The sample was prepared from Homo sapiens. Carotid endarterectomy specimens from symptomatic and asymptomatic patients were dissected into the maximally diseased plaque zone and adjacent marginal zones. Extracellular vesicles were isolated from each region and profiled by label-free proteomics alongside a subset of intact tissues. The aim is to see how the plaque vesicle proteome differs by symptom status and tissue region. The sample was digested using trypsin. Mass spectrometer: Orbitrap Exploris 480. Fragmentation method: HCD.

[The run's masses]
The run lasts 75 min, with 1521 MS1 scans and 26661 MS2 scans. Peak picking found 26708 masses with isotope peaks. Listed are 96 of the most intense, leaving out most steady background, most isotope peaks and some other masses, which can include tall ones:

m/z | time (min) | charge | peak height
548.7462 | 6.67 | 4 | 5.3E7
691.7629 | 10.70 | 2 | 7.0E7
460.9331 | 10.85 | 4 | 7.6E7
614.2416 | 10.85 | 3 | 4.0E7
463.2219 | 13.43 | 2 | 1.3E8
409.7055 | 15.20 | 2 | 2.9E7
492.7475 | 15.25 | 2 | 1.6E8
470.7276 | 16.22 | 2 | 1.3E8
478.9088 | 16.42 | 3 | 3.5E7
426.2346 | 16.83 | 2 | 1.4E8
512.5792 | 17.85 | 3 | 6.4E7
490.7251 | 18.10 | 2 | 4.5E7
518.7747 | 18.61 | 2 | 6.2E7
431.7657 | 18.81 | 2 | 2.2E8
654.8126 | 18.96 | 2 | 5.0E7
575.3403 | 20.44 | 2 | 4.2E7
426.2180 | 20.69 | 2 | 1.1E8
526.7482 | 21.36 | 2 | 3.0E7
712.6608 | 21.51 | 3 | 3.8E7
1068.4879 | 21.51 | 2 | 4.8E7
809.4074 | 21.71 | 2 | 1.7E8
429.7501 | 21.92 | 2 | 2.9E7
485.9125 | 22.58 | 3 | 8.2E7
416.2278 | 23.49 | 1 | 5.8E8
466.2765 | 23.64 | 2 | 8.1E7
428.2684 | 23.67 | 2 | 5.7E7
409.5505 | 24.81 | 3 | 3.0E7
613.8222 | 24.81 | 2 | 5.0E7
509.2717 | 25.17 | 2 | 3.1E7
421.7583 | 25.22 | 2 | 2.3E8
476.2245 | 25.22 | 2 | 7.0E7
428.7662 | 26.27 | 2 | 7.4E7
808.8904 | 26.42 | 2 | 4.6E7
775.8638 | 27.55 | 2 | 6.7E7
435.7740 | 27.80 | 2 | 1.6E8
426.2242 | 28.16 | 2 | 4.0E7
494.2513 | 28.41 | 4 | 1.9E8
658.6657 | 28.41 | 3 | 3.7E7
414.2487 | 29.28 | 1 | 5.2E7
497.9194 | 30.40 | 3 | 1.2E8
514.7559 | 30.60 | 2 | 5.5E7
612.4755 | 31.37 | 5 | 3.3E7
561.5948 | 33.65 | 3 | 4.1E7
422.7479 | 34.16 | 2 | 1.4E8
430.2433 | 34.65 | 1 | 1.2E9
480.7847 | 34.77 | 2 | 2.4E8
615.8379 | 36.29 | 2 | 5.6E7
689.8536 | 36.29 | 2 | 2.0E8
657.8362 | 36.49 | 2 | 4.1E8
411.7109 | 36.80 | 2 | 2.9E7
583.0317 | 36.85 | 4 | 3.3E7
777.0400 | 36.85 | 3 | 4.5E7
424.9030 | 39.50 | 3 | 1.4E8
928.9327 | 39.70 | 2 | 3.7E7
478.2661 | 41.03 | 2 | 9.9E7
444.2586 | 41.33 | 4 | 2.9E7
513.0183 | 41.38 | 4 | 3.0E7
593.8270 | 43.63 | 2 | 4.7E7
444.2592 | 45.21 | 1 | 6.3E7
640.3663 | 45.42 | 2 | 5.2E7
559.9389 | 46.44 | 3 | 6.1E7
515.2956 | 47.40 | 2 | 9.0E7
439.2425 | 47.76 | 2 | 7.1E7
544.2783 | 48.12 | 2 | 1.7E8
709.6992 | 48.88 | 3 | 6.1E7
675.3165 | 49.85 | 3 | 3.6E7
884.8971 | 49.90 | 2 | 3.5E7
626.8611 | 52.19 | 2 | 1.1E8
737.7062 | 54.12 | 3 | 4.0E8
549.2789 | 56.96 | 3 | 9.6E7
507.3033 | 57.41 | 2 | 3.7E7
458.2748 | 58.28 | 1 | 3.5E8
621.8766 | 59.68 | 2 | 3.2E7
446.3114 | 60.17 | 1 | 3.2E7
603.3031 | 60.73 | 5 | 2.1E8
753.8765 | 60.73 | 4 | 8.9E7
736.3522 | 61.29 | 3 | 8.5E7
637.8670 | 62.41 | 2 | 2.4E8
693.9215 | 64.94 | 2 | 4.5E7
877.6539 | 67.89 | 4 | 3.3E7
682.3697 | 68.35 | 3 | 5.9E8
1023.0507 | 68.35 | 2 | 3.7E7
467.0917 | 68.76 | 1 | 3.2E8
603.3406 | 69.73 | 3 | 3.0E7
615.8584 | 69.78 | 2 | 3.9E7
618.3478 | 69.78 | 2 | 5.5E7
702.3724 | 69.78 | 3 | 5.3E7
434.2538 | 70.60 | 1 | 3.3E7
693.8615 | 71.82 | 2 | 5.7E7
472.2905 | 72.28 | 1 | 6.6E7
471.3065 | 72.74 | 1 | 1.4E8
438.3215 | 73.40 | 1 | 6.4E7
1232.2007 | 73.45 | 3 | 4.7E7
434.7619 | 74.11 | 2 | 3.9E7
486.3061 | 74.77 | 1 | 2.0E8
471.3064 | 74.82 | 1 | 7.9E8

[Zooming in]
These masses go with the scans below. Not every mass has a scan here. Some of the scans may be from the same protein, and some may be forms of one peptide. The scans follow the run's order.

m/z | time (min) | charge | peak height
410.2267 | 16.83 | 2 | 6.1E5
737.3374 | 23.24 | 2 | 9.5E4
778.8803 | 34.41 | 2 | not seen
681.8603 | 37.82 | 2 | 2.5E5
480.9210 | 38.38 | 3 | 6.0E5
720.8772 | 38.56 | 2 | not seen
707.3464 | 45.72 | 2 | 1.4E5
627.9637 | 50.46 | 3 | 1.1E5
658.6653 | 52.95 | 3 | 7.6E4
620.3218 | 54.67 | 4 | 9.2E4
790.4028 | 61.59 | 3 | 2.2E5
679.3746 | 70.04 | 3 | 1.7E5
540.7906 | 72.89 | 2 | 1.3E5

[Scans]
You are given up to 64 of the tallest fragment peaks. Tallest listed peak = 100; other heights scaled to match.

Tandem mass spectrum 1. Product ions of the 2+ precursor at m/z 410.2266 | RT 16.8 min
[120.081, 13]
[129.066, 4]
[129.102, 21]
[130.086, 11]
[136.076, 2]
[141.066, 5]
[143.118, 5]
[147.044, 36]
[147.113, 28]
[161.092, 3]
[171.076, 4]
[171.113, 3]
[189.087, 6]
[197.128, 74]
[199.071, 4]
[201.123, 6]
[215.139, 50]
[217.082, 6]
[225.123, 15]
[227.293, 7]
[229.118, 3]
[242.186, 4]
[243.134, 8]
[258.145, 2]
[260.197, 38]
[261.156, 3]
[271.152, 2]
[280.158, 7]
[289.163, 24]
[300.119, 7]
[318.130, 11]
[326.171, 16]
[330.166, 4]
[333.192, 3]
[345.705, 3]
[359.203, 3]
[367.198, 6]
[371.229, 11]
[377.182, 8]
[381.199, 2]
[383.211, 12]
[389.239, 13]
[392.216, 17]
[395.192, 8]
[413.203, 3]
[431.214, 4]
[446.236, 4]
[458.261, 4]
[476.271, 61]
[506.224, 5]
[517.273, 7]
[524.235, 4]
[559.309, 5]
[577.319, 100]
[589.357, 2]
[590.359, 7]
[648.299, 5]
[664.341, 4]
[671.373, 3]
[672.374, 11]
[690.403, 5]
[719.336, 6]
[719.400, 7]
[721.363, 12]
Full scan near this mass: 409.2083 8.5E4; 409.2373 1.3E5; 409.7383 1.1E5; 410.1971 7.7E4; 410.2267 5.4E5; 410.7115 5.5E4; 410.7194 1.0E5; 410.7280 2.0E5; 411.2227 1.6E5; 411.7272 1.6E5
Best hit: ELTSELK [very high]
Protein: Neutrophil gelatinase-associated lipocalin (LCN2, P80188)
Fragment matches: 129.102 -> y1-H2O; 130.086 -> y1-NH3; 147.113 -> y1; 161.092 -> int(TS-CO); 171.076 -> int(TS-H2O); 189.087 -> int(TS); 199.071 -> int(SE-H2O); 215.139 -> a2; 217.082 -> int(SE); 225.123 -> b2-H2O; 242.186 -> y2-H2O; 243.134 -> b2; 260.197 -> y2; 280.158 -> y5-H2O²⁺; 289.163 -> y5²⁺; 300.119 -> int(TSE-H2O); 318.130 -> int(TSE); 326.171 -> b3-H2O; 330.166 -> int(SEL); 345.705 -> y6²⁺; 371.229 -> y3-H2O; 389.239 -> y3; 413.203 -> b4-H2O; 431.214 -> b4; 458.261 -> y4-H2O; 476.271 -> y4; 559.309 -> y5-H2O; 577.319 -> y5; 690.403 -> y6

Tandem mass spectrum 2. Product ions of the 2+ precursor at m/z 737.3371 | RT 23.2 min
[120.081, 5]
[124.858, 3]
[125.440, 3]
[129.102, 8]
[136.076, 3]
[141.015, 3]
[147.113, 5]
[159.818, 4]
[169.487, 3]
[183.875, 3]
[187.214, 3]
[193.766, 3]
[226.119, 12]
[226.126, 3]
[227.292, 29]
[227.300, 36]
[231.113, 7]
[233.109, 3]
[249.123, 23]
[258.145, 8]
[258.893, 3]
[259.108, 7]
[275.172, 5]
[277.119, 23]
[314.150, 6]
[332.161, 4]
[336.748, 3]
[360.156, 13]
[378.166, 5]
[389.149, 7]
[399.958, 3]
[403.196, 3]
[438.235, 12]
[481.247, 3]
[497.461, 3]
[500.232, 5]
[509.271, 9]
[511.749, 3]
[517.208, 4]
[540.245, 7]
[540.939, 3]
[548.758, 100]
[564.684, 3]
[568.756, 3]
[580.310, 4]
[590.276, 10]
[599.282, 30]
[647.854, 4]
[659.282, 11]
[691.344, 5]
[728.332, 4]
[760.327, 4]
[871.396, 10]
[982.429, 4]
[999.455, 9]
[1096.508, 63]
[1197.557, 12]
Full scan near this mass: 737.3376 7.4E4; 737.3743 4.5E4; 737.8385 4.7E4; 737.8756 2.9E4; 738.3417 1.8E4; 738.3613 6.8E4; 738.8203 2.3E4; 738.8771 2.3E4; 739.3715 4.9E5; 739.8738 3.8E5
Best hit: EFTPQM[+31.9898]QAAYQK [high]
Protein: Hemoglobin subunit delta (HBD, P02042) (or a close relative)
Fragment matches: 120.081 -> imm(F); 129.102 -> y1-H2O; 136.076 -> imm(Y); 147.113 -> y1; 226.119 -> int(PQ); 249.123 -> a2; 258.145 -> y2-NH3; 259.108 -> b2-H2O; 275.172 -> y2; 277.119 -> b2; 360.156 -> b3-H2O; 378.166 -> b3; 389.149 -> int(PQM[+31.9898]); 438.235 -> y3; 500.232 -> y8²⁺; 509.271 -> y4; 517.208 -> int(PQM[+31.9898]Q); 540.245 -> y9-NH3²⁺; 548.758 -> y9²⁺; 580.310 -> y5; 590.276 -> y10-H2O²⁺; 599.282 -> y10²⁺; 659.282 -> int(PQM[+31.9898]QAA); 691.344 -> y6-NH3; 728.332 -> precursor-H2O²⁺; 871.396 -> y7; 982.429 -> y8-NH3; 999.455 -> y8; 1096.508 -> y9; 1197.557 -> y10

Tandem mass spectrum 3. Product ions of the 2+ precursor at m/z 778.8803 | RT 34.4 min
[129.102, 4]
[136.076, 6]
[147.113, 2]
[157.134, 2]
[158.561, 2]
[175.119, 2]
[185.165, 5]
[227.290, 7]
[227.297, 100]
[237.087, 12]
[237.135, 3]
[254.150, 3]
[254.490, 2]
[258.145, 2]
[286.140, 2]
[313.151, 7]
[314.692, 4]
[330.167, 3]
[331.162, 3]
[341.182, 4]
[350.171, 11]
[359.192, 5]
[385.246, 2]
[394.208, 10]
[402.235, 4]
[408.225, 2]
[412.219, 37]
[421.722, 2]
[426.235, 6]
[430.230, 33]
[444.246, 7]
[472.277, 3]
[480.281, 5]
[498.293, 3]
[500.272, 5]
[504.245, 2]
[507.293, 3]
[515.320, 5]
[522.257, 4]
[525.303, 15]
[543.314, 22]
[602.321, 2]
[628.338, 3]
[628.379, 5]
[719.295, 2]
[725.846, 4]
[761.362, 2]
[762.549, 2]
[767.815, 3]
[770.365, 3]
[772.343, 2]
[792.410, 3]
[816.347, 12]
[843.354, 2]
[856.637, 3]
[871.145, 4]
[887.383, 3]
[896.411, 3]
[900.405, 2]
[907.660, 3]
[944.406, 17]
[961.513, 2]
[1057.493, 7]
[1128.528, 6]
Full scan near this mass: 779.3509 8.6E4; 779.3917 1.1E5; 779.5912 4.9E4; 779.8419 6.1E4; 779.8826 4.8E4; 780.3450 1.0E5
Best hit: LTDVAIGAPGEEDNR [high]
Protein: Integrin alpha-M (ITGAM, P11215)
Fragment matches: 175.119 -> y1; 330.167 -> b3; 472.277 -> a5; 500.272 -> b5; 719.295 -> y6; 770.365 -> precursor-NH3²⁺; 816.347 -> y7; 887.383 -> y8; 944.406 -> y9; 1057.493 -> y10; 1128.528 -> y11

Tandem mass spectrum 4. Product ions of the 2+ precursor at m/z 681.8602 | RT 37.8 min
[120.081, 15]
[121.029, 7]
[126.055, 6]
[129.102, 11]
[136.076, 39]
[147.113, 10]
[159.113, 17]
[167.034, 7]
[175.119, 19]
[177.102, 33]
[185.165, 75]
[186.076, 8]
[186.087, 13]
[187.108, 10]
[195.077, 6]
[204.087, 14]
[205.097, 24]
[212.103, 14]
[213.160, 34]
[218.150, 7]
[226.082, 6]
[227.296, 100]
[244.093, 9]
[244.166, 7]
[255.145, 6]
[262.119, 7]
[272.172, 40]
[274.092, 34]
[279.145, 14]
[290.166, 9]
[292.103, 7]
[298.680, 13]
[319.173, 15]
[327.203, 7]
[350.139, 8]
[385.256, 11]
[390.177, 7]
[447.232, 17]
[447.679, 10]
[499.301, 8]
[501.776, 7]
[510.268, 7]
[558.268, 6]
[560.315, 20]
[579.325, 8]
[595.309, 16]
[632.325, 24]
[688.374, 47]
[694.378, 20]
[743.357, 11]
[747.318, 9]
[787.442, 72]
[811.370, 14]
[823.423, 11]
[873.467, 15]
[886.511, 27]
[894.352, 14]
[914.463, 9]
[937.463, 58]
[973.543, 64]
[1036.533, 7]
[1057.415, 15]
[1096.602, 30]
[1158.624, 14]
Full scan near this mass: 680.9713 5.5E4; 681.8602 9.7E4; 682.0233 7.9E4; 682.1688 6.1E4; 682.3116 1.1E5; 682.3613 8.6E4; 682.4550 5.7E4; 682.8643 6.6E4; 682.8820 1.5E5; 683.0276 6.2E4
Best hit: GFGQSVVQLQGSR [very high]
Protein: Integrin alpha-M (ITGAM, P11215)
Fragment matches: 120.081 -> imm(F); 175.119 -> y1; 177.102 -> a2; 205.097 -> b2; 262.119 -> b3; 319.173 -> y3; 327.203 -> int(VVQ); 390.177 -> b4; 447.232 -> y4; 558.268 -> b6-H2O; 560.315 -> y5; 688.374 -> y6; 787.442 -> y7; 886.511 -> y8; 973.543 -> y9; 1158.624 -> y11

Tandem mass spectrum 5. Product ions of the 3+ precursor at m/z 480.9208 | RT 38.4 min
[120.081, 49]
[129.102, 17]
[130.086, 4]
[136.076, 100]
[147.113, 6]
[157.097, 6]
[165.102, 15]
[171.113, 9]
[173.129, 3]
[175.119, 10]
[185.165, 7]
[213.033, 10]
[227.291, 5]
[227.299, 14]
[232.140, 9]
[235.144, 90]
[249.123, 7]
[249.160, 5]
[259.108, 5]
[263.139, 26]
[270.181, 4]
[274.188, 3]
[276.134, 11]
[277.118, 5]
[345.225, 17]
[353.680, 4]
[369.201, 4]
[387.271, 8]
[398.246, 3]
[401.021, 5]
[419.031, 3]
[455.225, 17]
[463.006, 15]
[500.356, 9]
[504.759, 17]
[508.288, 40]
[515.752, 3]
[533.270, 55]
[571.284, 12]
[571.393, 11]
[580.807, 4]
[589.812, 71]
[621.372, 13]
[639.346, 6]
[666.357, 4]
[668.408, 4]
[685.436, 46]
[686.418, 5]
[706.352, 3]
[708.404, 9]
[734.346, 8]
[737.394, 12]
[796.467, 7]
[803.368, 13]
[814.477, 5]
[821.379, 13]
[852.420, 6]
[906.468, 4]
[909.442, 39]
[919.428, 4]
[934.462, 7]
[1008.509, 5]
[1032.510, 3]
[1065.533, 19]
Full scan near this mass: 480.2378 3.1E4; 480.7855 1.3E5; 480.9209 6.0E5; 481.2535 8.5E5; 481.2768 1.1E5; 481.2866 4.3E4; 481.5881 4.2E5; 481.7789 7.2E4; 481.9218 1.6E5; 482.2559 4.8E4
Best hit: YVIGVGDAFRSEK [very high]
Protein: Integrin alpha-M (ITGAM, P11215)
Fragment matches: 120.081 -> imm(F); 129.102 -> y1-H2O; 130.086 -> y1-NH3; 136.076 -> imm(Y); 147.113 -> y1; 157.097 -> int(GV); 171.113 -> int(IG); 235.144 -> a2; 263.139 -> b2; 270.181 -> int(VIG); 369.201 -> y6²⁺; 455.225 -> y8²⁺; 504.759 -> y9²⁺; 533.270 -> y10²⁺; 580.807 -> y11-H2O²⁺; 589.812 -> y11²⁺; 639.346 -> y12²⁺; 666.357 -> y5; 737.394 -> y6; 852.420 -> y7; 909.442 -> y8; 1008.509 -> y9; 1065.533 -> y10
Apparently also in the isolation window: FQNALLVR, charge 2, m/z 480.79; its peaks: 175.119 -> y1; 274.188 -> y2; 276.134 -> b2; 387.271 -> y3; 500.356 -> y4; 571.393 -> y5; 685.436 -> y6

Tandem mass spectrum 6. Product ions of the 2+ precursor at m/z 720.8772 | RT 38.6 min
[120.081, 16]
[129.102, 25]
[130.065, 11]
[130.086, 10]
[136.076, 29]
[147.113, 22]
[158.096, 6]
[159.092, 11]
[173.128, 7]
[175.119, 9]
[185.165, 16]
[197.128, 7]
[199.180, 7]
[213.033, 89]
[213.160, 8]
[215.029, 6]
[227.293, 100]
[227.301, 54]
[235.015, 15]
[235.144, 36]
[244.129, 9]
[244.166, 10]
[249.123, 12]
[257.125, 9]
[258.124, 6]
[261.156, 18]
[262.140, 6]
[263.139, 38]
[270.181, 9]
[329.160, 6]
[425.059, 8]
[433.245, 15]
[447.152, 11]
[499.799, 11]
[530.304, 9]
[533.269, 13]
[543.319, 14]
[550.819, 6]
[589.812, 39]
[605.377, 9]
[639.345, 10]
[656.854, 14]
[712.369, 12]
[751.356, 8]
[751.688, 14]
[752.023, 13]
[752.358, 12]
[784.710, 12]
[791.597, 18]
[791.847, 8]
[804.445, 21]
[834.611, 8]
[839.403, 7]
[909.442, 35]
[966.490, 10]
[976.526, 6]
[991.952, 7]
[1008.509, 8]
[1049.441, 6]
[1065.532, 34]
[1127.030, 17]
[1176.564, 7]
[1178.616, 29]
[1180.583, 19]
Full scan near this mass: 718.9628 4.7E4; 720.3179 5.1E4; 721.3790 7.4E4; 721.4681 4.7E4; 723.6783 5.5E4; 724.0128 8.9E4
Same neutral mass as scan 5, at another charge and at about the same time. Shared peaks include that scan's b2, y1, y8, y9, y10, y10²⁺, y11²⁺ and y12²⁺.
Best hit: YVIGVGDAFRSEK [very high]
Protein: Integrin alpha-M (ITGAM, P11215)
Fragment matches: 120.081 -> imm(F); 129.102 -> y1-H2O; 130.086 -> y1-NH3; 136.076 -> imm(Y); 147.113 -> y1; 235.144 -> a2; 263.139 -> b2; 270.181 -> int(VIG); 433.245 -> b4; 533.269 -> y10²⁺; 589.812 -> y11²⁺; 639.345 -> y12²⁺; 712.369 -> precursor-NH3²⁺; 909.442 -> y8; 1008.509 -> y9; 1065.532 -> y10; 1178.616 -> y11

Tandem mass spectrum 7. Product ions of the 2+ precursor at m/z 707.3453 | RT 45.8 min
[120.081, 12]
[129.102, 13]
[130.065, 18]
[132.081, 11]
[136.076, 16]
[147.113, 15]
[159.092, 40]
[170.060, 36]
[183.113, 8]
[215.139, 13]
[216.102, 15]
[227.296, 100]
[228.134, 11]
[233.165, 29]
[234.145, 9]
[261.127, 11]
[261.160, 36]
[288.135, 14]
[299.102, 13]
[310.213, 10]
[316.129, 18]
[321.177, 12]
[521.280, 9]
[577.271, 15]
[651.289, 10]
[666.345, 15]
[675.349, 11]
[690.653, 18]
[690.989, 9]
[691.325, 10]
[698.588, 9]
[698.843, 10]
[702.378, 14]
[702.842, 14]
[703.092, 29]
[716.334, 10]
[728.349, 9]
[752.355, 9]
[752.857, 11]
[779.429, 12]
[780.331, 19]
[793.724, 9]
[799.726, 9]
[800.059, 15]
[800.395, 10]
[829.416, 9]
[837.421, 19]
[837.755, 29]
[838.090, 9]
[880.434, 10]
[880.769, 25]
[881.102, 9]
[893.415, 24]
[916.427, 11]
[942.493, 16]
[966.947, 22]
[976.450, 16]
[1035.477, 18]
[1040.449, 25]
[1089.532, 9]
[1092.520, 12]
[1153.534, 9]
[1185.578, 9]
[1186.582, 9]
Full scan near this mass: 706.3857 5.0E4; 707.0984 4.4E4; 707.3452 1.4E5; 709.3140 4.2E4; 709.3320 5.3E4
Best hit: LFIM[+15.9949]LENSQM[+15.9949]R [very high]
Protein: Pentraxin-related protein PTX3 (PTX3, P26022)
Fragment matches: 120.081 -> imm(F); 233.165 -> a2; 261.160 -> b2; 521.280 -> b4; 577.271 -> y9²⁺; 651.289 -> y5; 675.349 -> precursor-CH4SO²⁺; 716.334 -> y6-CH4SO; 780.331 -> y6; 829.416 -> y7-CH4SO; 893.415 -> y7; 976.450 -> y8-CH4SO; 1040.449 -> y8; 1089.532 -> y9-CH4SO; 1153.534 -> y9

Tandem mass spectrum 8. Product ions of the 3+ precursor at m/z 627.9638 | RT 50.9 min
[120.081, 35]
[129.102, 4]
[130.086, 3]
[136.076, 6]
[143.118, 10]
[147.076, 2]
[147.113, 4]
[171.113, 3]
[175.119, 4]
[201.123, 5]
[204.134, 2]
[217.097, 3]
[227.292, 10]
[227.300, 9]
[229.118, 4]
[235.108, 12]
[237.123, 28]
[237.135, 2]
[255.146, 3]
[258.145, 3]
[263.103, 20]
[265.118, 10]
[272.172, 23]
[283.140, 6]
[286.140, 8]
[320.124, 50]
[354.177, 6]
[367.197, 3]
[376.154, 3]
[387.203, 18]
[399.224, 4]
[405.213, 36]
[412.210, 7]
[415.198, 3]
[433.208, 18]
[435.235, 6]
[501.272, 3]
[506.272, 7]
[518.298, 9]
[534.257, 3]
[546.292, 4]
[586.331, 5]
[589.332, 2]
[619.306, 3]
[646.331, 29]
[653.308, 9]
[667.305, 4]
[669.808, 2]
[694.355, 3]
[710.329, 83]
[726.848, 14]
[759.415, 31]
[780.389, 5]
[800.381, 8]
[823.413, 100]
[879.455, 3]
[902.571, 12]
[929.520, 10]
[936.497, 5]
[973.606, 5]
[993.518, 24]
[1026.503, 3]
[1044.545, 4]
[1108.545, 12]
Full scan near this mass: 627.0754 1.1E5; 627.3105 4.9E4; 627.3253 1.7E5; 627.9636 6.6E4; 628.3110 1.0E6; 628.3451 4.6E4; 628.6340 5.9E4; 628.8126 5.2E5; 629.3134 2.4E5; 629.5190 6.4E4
Best hit: unidentified
Part of the spectrum fits: FDGILGM[+15.9949]AYPR, charge 2, m/z 628.31; its peaks: 175.119 -> y1; 263.103 -> b2; 272.172 -> y2; 320.124 -> b3; 433.208 -> b4; 435.235 -> y3; 506.272 -> y4; 546.292 -> b5; 653.308 -> y5; 710.329 -> y6; 823.413 -> y7; 936.497 -> y8; 993.518 -> y9; 1108.545 -> y10

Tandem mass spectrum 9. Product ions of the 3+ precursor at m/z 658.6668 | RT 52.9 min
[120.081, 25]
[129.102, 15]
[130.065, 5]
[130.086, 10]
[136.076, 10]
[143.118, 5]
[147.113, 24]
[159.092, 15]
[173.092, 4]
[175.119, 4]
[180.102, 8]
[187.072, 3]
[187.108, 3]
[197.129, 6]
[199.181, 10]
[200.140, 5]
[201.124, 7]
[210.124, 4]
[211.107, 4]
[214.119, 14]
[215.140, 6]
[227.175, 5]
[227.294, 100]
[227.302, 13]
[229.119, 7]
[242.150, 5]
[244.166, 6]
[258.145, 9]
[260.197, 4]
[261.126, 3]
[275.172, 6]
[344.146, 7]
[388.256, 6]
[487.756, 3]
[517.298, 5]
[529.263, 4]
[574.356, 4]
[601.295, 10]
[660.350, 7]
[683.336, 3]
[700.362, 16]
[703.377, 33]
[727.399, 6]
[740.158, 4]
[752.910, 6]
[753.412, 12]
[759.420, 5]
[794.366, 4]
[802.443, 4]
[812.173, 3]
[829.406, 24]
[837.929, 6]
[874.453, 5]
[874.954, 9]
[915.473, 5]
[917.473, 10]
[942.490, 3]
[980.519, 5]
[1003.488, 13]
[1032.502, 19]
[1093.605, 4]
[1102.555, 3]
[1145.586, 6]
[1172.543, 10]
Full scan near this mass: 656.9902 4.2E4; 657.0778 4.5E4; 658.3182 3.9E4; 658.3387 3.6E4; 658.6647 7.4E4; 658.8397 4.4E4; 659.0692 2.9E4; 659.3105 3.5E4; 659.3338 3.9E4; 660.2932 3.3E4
Best hit: KAENTGVELDDVWELQK [very high]
Protein: Spectrin alpha chain, erythrocytic 1 (SPTA1, P02549)
Fragment matches: 129.102 -> y1-H2O; 130.086 -> y1-NH3; 147.113 -> y1; 159.092 -> imm(W); 200.140 -> b2; 258.145 -> y2-NH3; 275.172 -> y2; 344.146 -> int(LDD); 388.256 -> y3; 517.298 -> y4; 529.263 -> b10²⁺; 601.295 -> b6; 683.336 -> b7-NH3; 700.362 -> b7; 703.377 -> y5; 802.443 -> y6; 829.406 -> b8; 917.473 -> y7; 942.490 -> b9; 1032.502 -> y8; 1145.586 -> y9; 1172.543 -> b11

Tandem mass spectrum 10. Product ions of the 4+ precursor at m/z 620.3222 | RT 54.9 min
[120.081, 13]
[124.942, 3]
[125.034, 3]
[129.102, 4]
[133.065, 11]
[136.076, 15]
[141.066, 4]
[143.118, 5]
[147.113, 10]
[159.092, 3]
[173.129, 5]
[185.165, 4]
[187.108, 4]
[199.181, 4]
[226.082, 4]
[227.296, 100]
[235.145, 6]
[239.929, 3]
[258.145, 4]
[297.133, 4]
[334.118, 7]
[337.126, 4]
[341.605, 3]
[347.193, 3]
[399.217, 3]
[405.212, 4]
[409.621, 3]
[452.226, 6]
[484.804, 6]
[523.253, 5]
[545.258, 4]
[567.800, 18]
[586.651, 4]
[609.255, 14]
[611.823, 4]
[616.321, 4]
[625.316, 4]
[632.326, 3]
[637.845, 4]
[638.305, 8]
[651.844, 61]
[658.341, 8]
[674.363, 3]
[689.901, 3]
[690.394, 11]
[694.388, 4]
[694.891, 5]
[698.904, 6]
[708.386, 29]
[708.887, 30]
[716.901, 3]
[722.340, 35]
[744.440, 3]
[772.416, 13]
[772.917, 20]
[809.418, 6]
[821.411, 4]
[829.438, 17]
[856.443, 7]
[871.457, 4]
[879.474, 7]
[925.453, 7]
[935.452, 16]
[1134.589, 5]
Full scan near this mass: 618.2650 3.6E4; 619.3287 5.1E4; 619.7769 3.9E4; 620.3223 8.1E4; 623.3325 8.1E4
Best hit: RLEGELVAHEPAIQNVLDM[+15.9949]AEK [high]
Protein: Spectrin alpha chain, erythrocytic 1 (SPTA1, P02549)
Fragment matches: 129.102 -> y1-H2O; 147.113 -> y1; 258.145 -> y2-H2O; 347.193 -> y3; 523.253 -> y9-H2O²⁺; 545.258 -> y5-CH4SO; 567.800 -> b10²⁺; 609.255 -> y5; 616.321 -> b11²⁺; 651.844 -> b12²⁺; 658.341 -> y6-CH4SO; 708.386 -> b13²⁺; 708.887 -> b13²⁺ 13C; 722.340 -> y6; 772.416 -> b14²⁺; 772.917 -> b14²⁺ 13C; 821.411 -> y7; 829.438 -> b15²⁺; 871.457 -> y8-CH4SO; 935.452 -> y8; 1134.589 -> b10

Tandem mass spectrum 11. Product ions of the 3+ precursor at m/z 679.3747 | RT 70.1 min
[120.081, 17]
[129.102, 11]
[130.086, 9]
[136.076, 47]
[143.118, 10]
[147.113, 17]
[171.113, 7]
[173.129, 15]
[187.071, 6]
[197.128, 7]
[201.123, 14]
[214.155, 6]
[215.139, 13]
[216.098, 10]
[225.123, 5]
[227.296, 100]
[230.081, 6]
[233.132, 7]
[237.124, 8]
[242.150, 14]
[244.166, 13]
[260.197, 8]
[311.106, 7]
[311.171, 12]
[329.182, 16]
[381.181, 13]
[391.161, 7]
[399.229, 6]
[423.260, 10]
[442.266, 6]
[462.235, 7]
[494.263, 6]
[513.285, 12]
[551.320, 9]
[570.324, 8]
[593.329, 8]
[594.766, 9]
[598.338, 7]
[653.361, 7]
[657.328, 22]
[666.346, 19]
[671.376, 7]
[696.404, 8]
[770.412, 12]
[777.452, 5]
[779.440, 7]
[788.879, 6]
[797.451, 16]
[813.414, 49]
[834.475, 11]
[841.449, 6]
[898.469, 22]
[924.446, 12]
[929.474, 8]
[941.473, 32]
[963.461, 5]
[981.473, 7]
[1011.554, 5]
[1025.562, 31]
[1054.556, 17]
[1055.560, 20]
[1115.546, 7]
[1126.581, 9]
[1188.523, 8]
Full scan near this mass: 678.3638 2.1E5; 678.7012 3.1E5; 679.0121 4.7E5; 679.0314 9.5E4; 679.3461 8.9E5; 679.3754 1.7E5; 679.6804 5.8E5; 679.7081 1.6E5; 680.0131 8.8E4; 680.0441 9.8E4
Best hit: SIRLPETIDLGALYLSM[+15.9949]K [very high]
Protein: Pleckstrin (PLEK, P08567)
Fragment matches: 129.102 -> y1-H2O; 130.086 -> y1-NH3; 136.076 -> imm(Y); 147.113 -> y1; 173.129 -> a2; 201.123 -> b2; 242.150 -> int(LGA); 381.181 -> y3; 399.229 -> b7²⁺; 494.263 -> y4; 513.285 -> b9²⁺; 593.329 -> y5-CH4SO; 598.338 -> b11²⁺; 657.328 -> y5; 696.404 -> b6; 770.412 -> y6; 777.452 -> y7-CH4SO; 779.440 -> b7-H2O; 797.451 -> b7; 834.475 -> y8-CH4SO; 841.449 -> y7; 898.469 -> y8; 1011.554 -> y9; 1025.562 -> b9; 1126.581 -> y10
Apparently also in the isolation window: LSQLQTYM[+15.9949]IQFDQYIK, charge 3, m/z 679.01; its peaks: 260.197 -> y2; 329.182 -> b3; 423.260 -> y3; 442.266 -> b4; 551.320 -> y4; 570.324 -> b5; 666.346 -> y5; 671.376 -> b6; 813.414 -> y6; 941.473 -> y7; 981.473 -> b8; 1054.556 -> y8

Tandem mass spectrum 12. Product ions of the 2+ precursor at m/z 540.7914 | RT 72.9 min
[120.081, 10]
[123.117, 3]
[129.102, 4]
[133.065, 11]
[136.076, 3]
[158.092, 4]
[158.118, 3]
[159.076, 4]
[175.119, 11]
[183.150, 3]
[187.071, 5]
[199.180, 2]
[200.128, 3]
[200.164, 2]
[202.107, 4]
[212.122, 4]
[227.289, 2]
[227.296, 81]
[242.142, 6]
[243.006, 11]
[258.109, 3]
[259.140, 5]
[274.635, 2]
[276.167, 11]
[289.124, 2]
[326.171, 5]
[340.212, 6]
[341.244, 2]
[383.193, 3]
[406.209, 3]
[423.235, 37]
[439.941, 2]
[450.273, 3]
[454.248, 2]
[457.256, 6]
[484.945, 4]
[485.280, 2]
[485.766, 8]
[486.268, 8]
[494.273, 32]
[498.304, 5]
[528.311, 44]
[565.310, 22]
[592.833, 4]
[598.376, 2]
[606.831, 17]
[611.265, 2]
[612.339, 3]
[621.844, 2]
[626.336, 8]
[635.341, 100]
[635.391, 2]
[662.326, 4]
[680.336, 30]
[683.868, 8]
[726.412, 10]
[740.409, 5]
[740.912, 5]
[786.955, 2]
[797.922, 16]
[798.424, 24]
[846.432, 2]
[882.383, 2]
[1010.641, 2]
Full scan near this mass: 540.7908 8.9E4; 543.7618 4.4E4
Best hit: unassigned

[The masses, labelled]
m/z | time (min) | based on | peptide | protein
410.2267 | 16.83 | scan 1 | ELTSELK | LCN2
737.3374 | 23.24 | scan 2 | EFTPQM[+31.9898]QAAYQK | HBD (or a close relative)
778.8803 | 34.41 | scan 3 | LTDVAIGAPGEEDNR | ITGAM
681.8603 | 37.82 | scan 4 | GFGQSVVQLQGSR | ITGAM
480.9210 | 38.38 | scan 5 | YVIGVGDAFRSEK | ITGAM
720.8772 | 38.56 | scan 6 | YVIGVGDAFRSEK | ITGAM
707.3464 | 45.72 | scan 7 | LFIM[+15.9949]LENSQM[+15.9949]R | PTX3
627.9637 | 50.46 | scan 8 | unknown | -
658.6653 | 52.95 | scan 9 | KAENTGVELDDVWELQK | SPTA1
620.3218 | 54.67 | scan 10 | RLEGELVAHEPAIQNVLDM[+15.9949]AEK | SPTA1
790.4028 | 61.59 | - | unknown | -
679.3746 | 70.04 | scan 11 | SIRLPETIDLGALYLSM[+15.9949]K | PLEK
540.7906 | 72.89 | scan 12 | unknown | -

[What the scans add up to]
- Scans 3, 4, 5 and 6: 3 peptides of Integrin alpha-M (ITGAM, P11215). These scans cover residues 33-45, 283-295 and 535-549 of its 1152 residues.
- Scans 9 and 10: 2 peptides of Spectrin alpha chain, erythrocytic 1 (SPTA1, P02549). These scans cover residues 1102-1118 and 1757-1778 of its 2419 residues.